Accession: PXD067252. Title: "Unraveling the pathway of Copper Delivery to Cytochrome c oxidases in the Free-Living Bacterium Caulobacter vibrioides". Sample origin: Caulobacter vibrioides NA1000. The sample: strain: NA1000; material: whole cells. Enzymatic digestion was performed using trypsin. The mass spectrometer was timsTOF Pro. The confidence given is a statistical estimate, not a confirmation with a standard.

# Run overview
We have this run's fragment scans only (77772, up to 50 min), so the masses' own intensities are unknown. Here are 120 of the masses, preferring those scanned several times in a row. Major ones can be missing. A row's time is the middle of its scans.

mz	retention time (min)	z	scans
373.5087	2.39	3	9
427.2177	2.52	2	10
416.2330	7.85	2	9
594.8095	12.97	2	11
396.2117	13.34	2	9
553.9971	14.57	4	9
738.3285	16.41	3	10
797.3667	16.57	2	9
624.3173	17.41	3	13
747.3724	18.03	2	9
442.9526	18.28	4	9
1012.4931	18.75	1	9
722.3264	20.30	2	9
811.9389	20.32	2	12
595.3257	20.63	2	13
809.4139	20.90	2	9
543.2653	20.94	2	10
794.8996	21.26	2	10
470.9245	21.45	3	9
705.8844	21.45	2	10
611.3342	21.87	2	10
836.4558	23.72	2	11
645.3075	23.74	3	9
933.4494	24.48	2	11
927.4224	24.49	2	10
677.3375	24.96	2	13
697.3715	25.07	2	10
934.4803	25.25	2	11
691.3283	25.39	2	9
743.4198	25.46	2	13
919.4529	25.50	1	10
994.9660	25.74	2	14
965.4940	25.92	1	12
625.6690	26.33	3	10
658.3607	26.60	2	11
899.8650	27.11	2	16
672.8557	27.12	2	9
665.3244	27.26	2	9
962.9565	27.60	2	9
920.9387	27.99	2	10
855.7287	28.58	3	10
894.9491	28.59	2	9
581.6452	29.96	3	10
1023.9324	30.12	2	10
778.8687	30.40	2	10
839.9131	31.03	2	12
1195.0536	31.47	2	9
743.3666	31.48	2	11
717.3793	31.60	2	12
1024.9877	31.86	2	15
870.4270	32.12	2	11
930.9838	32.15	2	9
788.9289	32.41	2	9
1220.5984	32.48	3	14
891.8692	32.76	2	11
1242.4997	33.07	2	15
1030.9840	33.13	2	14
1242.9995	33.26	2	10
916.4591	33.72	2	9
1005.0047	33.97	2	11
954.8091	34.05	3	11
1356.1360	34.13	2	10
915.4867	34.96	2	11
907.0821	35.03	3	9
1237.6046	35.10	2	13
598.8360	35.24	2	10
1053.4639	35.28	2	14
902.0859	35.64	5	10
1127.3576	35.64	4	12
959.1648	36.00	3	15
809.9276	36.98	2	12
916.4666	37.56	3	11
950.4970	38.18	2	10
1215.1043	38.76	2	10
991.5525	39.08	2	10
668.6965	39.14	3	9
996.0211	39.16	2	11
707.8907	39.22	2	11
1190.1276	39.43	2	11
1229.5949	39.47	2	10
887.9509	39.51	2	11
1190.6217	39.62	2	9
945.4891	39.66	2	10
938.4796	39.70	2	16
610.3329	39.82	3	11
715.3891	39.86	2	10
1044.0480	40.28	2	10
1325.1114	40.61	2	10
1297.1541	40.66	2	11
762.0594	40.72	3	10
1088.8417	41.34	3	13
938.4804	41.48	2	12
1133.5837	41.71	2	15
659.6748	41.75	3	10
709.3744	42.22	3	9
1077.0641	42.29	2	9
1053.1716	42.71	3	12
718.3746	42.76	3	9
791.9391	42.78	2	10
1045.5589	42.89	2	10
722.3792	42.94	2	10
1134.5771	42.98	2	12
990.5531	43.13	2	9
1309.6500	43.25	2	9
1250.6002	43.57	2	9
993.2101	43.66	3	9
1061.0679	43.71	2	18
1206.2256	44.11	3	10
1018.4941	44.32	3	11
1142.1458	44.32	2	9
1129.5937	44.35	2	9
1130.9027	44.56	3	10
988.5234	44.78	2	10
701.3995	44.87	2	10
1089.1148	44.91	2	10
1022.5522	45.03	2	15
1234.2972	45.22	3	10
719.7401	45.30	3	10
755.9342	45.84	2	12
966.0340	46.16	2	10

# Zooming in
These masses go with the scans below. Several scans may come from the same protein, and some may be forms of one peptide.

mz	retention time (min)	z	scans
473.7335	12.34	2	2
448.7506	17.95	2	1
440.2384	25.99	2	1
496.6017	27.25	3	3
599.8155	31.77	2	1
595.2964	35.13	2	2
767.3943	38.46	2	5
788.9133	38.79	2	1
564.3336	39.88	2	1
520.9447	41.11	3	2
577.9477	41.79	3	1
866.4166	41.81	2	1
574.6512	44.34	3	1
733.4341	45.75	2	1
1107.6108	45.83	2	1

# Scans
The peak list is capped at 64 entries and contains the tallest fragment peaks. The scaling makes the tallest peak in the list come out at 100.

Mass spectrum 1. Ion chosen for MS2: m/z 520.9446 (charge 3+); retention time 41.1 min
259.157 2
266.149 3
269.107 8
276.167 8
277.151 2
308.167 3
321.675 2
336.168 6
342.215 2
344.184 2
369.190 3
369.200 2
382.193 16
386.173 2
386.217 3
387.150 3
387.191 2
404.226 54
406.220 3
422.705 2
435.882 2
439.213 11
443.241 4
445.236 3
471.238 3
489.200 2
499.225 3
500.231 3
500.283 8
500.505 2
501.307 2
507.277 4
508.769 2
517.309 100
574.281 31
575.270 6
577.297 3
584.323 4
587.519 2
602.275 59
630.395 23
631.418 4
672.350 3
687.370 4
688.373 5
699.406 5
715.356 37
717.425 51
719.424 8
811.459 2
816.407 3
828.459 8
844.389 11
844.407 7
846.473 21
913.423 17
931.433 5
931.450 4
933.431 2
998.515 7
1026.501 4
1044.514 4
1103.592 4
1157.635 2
Sequences that fit: {"MHLGYIESLLQTR": 0.99}
Fragment assignments: 259.157 y_4(2+) | 269.107 b_2 | 276.167 y_2 | 382.193 b_3 | 386.217 y_3-18 | 404.226 y_3 | 422.705 b_7(2+) | 439.213 b_4 | 471.238 internal-HLGY | 500.283 y_4-17 | 517.309 y_4 | 574.281 a_5 | 602.275 b_5 | 630.395 y_5 | 715.356 b_6 | 717.425 y_6 | 816.407 a_7 | 828.459 y_7-18 | 844.407 b_7 | 846.473 y_7 | 913.423 b_8-18 | 931.433 b_8 | 1026.501 b_9-18 | 1044.514 b_9

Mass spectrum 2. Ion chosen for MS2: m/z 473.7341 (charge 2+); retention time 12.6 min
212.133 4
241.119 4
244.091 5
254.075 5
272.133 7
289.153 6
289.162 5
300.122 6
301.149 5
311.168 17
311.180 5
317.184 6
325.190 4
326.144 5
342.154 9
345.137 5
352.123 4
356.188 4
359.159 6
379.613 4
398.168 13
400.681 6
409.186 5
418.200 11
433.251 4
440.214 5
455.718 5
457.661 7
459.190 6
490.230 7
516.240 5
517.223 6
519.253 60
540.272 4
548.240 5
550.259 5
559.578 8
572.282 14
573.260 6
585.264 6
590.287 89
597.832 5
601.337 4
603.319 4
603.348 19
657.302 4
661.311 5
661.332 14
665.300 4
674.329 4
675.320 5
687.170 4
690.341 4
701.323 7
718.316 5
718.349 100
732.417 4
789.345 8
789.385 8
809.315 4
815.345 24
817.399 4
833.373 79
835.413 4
Sequences that fit: {"LDGAATENR": 0.99}
Fragment assignments: 244.091 internal-EN | 272.133 y_2-17 | 289.162 y_2 | 301.149 internal-GAAT | 418.200 y_3 | 519.253 y_4 | 572.282 y_5-18 | 573.260 y_5-17 | 590.287 y_5 | 661.332 y_6 | 701.323 y_7-17 | 718.349 y_7 | 833.373 y_8

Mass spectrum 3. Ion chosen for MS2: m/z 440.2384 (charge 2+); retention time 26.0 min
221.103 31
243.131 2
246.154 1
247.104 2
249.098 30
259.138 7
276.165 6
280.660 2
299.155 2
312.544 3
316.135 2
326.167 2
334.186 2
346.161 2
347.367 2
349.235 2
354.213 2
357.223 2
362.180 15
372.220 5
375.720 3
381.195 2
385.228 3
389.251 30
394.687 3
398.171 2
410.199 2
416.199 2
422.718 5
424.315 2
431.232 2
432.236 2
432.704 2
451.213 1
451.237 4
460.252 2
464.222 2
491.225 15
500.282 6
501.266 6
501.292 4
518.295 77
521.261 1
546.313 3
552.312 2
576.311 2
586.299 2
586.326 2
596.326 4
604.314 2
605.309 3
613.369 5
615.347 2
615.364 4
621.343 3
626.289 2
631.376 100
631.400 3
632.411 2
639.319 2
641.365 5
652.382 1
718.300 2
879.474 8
Sequences that fit: {"(-17.03)-QHLELTR": 0.99}
Fragment assignments: 221.103 a_2 | 249.098 b_2 | 259.138 y_2-17 | 276.165 y_2 | 334.186 a_3 | 362.180 b_3 | 372.220 y_3-17 | 375.720 y_6-18(2+) | 389.251 y_3 | 431.232 precursor-18(2+) | 491.225 b_4 | 500.282 y_4-18 | 501.266 y_4-17 | 518.295 y_4 | 576.311 a_5 | 586.299 b_5-18 | 604.314 b_5 | 613.369 y_5-18 | 631.376 y_5 | 879.474 precursor

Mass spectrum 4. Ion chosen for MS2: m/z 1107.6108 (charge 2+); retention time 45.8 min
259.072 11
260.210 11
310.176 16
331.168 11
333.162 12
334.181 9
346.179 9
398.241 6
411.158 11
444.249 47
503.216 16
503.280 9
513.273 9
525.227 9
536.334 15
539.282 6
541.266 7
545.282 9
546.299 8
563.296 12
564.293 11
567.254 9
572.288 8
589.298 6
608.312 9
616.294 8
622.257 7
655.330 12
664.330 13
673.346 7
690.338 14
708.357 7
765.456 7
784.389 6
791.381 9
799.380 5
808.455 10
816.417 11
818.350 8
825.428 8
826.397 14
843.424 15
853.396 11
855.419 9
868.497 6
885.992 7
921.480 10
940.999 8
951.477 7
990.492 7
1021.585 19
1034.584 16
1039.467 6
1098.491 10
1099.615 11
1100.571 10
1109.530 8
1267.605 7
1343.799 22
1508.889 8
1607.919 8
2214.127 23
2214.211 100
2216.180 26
Sequences that fit: {"SSVGLYTYPVLQAADILIYK": 0.90}
Fragment assignments: 310.176 y_2 | 444.249 b_5 | 536.334 y_4 | 541.266 internal-LYTY | 589.298 b_6-18 | 690.338 b_7-18 | 708.357 b_7 | 853.396 b_8-18 | 885.992 y_15(2+) | 1034.584 y_9 | 1343.799 y_12 | 1607.919 y_14 | 2214.211 precursor

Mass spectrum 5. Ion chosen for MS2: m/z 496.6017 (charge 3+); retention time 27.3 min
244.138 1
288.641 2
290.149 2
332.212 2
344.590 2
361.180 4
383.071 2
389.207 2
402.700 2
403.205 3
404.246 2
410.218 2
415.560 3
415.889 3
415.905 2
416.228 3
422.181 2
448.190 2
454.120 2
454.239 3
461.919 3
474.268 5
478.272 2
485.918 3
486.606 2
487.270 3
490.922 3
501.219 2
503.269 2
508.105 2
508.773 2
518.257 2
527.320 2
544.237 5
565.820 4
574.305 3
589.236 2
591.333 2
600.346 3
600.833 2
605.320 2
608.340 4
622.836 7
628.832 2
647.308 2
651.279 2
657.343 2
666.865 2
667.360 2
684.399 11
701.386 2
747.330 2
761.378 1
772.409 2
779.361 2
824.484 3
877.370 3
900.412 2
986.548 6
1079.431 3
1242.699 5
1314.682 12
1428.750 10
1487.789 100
Sequences that fit: {"SRPC(+57.02)FRPILADR": 0.90}
Fragment assignments: 244.138 b_2 | 290.149 y_2 | 361.180 y_3 | 402.700 b_6(2+) | 415.560 y_10(3+) | 474.268 y_4 | 490.922 precursor-17(3+) | 501.219 b_4 | 574.305 y_9(2+) | 622.836 y_10(2+) | 657.343 b_11(2+) | 684.399 y_6 | 1487.789 precursor

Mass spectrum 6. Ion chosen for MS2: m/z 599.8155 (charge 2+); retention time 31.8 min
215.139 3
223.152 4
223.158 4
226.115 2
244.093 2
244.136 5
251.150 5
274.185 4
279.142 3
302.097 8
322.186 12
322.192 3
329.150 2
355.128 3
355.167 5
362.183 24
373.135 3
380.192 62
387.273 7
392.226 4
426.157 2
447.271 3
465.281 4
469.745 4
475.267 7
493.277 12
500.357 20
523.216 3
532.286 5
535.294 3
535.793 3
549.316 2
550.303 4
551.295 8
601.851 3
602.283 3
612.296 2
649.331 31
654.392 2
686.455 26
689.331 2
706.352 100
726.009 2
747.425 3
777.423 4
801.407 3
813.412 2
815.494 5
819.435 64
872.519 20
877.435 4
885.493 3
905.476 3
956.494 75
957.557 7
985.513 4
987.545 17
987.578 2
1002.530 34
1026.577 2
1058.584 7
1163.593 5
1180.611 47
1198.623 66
Sequences that fit: {"EIHLGPTEFR": 0.99}
Fragment assignments: 215.139 a_2 | 251.150 internal-IH | 322.186 y_2 | 362.183 b_3-18 | 380.192 b_3 | 465.281 a_4 | 469.745 y_8-18(2+) | 475.267 b_4-18 | 493.277 b_4 | 532.286 b_5-18 | 535.294 y_9(2+) | 535.793 y_9(2+)+i | 550.303 b_5 | 649.331 y_5 | 689.331 y_6-17 | 706.352 y_6 | 819.435 y_7 | 877.435 b_8 | 956.494 y_8 | 1198.623 precursor

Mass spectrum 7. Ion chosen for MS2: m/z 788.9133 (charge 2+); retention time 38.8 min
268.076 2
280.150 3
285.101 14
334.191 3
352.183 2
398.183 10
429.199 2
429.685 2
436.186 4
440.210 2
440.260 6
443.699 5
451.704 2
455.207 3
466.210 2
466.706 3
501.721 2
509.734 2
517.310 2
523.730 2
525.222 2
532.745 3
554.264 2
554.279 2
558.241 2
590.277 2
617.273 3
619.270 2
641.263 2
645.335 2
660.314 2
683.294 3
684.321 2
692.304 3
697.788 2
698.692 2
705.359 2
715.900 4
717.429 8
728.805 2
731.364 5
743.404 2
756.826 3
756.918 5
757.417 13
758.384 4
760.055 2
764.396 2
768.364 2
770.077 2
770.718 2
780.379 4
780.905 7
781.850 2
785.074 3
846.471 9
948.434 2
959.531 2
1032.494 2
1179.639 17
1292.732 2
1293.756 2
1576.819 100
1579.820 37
Compared with scan 1, this peptide measures about 16.00 Da heavier. Shared peaks include scan 1's y_4, y_6 and y_7. Shifted by that mass: that scan's b_2 to 285.101, b_3 to 398.183, b_4 to 455.207, b_6 to 731.364.
Sequences that fit: {"M(+15.99)HLGYIESLLQTR": 0.99}
Fragment assignments: 285.101 b_2 | 398.183 b_3 | 455.207 b_4 | 517.310 y_4 | 717.429 y_6 | 731.364 b_6 | 756.918 precursor-64(2+) | 846.471 y_7 | 1179.639 y_10 | 1292.732 y_11 | 1576.819 precursor

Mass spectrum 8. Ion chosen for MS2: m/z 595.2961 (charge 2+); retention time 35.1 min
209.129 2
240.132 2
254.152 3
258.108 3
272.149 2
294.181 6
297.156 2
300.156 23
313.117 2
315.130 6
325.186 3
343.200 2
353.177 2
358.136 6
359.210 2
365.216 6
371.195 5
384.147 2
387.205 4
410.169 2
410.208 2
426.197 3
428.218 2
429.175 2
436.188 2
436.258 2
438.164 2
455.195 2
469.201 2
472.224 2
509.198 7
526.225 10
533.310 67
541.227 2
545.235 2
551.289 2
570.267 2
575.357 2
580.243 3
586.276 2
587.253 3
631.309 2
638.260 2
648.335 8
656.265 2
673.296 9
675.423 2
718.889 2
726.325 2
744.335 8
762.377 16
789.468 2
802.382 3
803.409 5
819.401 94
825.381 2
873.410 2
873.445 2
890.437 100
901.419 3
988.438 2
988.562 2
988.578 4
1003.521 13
Sequences that fit: none found

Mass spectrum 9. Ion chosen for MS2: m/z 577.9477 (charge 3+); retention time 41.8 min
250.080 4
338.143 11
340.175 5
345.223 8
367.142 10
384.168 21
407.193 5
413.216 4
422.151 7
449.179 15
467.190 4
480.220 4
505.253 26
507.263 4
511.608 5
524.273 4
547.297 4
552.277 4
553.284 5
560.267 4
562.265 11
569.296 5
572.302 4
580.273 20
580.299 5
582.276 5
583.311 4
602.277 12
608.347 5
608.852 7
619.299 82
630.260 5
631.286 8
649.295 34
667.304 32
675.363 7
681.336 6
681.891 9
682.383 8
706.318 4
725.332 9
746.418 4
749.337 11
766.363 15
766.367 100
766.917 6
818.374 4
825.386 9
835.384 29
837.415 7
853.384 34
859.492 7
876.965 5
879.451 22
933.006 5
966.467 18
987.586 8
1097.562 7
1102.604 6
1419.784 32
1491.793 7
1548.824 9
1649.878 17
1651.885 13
Sequences that fit: {"EHAELSWIFNC(+57.02)VAR": 0.99}
Fragment assignments: 338.143 b_3 | 345.223 y_3 | 422.151 internal-FNC(+57.02) | 449.179 b_4-18 | 467.190 b_4 | 505.253 y_4 | 552.277 a_5 | 562.265 b_5-18 | 580.273 b_5 | 602.277 y_5-17 | 619.299 y_5 | 649.295 b_6-18 | 667.304 b_6 | 749.337 y_6-17 | 766.367 y_6 | 825.386 a_7 | 853.384 b_7 | 879.451 y_7 | 966.467 b_8

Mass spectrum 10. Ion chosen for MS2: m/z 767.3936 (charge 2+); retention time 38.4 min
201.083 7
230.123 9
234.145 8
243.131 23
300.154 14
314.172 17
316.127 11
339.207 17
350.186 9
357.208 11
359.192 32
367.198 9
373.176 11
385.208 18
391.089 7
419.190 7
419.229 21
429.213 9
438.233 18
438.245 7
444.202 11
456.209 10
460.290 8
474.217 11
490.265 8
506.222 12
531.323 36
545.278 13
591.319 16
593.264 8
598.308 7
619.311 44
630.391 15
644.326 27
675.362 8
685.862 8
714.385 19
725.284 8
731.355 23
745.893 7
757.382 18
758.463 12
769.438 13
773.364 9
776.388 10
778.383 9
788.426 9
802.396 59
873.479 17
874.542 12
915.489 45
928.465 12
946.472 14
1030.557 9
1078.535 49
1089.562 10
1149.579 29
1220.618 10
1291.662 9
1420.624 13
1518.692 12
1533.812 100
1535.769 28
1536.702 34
Sequences that fit: {"EIAAAYIASGLDPDK": 0.99}
Fragment assignments: 243.131 b_2 | 314.172 b_3 | 359.192 y_3 | 367.198 b_4-18 | 385.208 b_4 | 419.229 internal-AAYI | 438.233 b_5-18 | 456.209 y_4-18 | 474.217 y_4 | 591.319 a_6 | 619.311 b_6 | 644.326 y_6 | 714.385 b_7-18 | 731.355 y_7 | 802.396 y_8 | 915.489 y_9 | 1078.535 y_10 | 1149.579 y_11 | 1220.618 y_12 | 1291.662 y_13

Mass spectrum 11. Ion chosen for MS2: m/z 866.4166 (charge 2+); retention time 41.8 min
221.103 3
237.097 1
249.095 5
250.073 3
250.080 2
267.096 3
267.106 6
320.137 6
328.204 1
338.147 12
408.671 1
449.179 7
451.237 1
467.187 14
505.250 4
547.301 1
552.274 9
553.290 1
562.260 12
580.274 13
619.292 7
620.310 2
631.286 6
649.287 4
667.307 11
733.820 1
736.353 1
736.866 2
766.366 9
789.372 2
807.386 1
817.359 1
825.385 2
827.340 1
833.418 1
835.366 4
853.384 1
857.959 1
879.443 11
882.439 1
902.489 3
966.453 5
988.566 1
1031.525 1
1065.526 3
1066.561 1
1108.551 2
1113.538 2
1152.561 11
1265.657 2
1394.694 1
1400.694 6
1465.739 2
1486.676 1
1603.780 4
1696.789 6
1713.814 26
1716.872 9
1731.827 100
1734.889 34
Same neutral mass as scan 9, at another charge and at about the same time. The peaks in common include scan 9's b_5, b_6, b_7, b_8, y_4, y_5, y_6 and y_7.
Sequences that fit: {"EHAELSWIFNC(+57.02)VAR": 0.99}
Fragment assignments: 249.095 b_2-18 | 267.106 b_2 | 320.137 b_3-18 | 328.204 y_3-17 | 338.147 b_3 | 449.179 b_4-18 | 467.187 b_4 | 505.250 y_4 | 552.274 a_5 | 562.260 b_5-18 | 580.274 b_5 | 619.292 y_5 | 649.287 b_6-18 | 667.307 b_6 | 766.366 y_6 | 825.385 a_7 | 835.366 b_7-18 | 853.384 b_7 | 879.443 y_7 | 966.453 b_8 | 1065.526 y_8 | 1113.538 b_9 | 1152.561 y_9 | 1265.657 y_10 | 1394.694 y_11 | 1465.739 y_12 | 1486.676 b_12 | 1731.827 precursor

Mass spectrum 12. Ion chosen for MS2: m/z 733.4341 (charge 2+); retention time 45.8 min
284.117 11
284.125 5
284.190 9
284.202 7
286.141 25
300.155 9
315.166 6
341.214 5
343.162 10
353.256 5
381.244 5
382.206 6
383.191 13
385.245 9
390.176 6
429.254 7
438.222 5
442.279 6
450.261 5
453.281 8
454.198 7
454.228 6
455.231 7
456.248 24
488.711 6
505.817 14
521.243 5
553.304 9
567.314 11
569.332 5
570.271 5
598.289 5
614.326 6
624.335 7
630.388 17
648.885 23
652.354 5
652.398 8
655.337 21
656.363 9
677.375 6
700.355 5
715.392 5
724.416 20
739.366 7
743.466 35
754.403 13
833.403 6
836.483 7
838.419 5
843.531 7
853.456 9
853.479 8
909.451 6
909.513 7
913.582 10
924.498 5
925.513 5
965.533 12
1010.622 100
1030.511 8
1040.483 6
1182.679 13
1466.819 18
Sequences that fit: {"GLLGDPAVLDAILAK": 0.99}
Fragment assignments: 284.125 internal-DPA | 284.202 b_3 | 286.141 internal-LGD | 300.155 internal-LDA | 341.214 b_4 | 383.191 internal-LGDP | 456.248 b_5 | 505.817 y_10(2+) | 553.304 b_6 | 567.314 internal-PAVLDA | 624.335 b_7 | 630.388 y_6 | 724.416 precursor-18(2+) | 743.466 y_7 | 836.483 b_9 | 913.582 y_9 | 1010.622 y_10 | 1182.679 y_12

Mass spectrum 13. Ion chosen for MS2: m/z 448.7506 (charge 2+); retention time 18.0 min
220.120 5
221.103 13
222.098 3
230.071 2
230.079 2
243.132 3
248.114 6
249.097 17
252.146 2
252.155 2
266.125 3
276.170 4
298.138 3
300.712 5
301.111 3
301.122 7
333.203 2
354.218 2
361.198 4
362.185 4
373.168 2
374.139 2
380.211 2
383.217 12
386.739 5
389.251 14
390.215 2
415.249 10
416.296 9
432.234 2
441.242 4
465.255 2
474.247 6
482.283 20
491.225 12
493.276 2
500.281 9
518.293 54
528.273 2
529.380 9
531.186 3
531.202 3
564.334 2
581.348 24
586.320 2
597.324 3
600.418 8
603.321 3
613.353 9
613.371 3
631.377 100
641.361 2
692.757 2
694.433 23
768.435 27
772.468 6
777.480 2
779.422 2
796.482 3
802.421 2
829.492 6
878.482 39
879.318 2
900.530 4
Relative to scan 3, the neutral mass is about 17.02 Da heavier. Shared peaks include that scan's y_2, y_3, y_4 and y_5. Moved by the same mass: scan 3's b_2 to 266.125.
Sequences that fit: {"QHLELTR": 0.99}
Fragment assignments: 243.132 internal-LE | 248.114 b_2-18 | 249.097 b_2-17 | 266.125 b_2 | 276.170 y_2 | 361.198 b_3-18 | 362.185 b_3-17 | 389.251 y_3 | 491.225 b_4-17 | 493.276 internal-HLEL | 500.281 y_4-18 | 518.293 y_4 | 603.321 b_5-18 | 613.371 y_5-18 | 631.377 y_5 | 768.435 y_6

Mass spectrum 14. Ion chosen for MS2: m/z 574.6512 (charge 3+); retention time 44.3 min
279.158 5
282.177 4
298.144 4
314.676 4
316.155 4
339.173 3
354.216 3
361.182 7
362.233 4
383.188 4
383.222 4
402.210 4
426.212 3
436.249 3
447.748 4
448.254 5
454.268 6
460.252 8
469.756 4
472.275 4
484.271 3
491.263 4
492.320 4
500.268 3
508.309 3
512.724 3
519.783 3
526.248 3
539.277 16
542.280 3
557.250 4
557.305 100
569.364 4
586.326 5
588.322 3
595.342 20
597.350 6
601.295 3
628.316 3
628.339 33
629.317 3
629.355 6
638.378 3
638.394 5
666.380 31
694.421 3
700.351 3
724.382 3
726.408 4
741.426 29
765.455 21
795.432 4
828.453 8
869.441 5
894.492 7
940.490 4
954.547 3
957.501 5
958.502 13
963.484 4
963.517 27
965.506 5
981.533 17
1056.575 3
Sequences that fit: {"PALAELAVESLAPVGER": 0.99}
Fragment assignments: 279.158 y_5(2+) | 282.177 b_3 | 314.676 y_6(2+) | 361.182 y_3 | 460.252 y_4 | 519.783 y_10-18(2+) | 557.305 y_5 | 595.342 b_6 | 628.339 y_6 | 666.380 b_7 | 741.426 y_7 | 765.455 b_8 | 828.453 y_8 | 894.492 b_9 | 940.490 y_9-17 | 957.501 y_9 | 963.517 b_10-18 | 981.533 b_10 | 1056.575 y_10

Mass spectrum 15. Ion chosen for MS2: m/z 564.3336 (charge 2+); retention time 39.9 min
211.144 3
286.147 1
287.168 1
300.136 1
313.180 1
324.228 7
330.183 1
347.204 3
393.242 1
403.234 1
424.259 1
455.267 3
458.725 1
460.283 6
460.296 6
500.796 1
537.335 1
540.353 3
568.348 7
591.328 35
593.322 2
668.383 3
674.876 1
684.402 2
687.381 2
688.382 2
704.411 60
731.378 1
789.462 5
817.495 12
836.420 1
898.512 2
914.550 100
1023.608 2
Sequences that fit: {"NVPIIMLTAR": 0.99}
Fragment assignments: 211.144 internal-PI | 324.228 internal-PII | 347.204 y_3 | 424.259 b_4 | 455.267 internal-PIIM | 460.283 y_4 | 537.335 b_5 | 591.328 y_5 | 668.383 b_6 | 687.381 y_6-17 | 704.411 y_6 | 817.495 y_7 | 914.550 y_8

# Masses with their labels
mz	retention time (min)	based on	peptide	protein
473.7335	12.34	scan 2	LDGAATENR	mopB
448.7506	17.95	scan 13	QHLELTR	trpS
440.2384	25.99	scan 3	(-17.03)-QHLELTR	trpS
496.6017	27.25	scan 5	SRPC(+57.02)FRPILADR	fzlA
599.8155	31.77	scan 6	EIHLGPTEFR	phoB
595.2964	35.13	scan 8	unknown	-
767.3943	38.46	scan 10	EIAAAYIASGLDPDK	trpS
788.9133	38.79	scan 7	M(+15.99)HLGYIESLLQTR	fzlA
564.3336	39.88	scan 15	NVPIIMLTAR	phoB
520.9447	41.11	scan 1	MHLGYIESLLQTR	fzlA
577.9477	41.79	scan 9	EHAELSWIFNC(+57.02)VAR	trpS
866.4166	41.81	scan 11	EHAELSWIFNC(+57.02)VAR	trpS
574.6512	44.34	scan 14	PALAELAVESLAPVGER	trpS
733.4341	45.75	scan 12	GLLGDPAVLDAILAK	trpS
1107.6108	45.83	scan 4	SSVGLYTYPVLQAADILIYK	trpS

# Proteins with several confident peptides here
- Scans 1, 5 and 7: 2 peptides of FtsZ-localized protein A (fzlA, A0A0H3CDY2). These scans cover residues 145-157 and 202-213 of its 228 residues.
- Scans 3, 4, 9, 10, 11, 12, 13 and 14: 6 peptides of Tryptophan--tRNA ligase (trpS, Q9AC05). These scans cover residues 71-85, 96-109, 130-149, 161-167, 286-302 and 305-319 of its 344 residues.
- Scans 6 and 15: 2 peptides of Phosphate regulon transcriptional regulatory protein PhoB (phoB, A0A0H3C4Z4). These scans cover residues 76-85 and 152-161 of its 230 residues.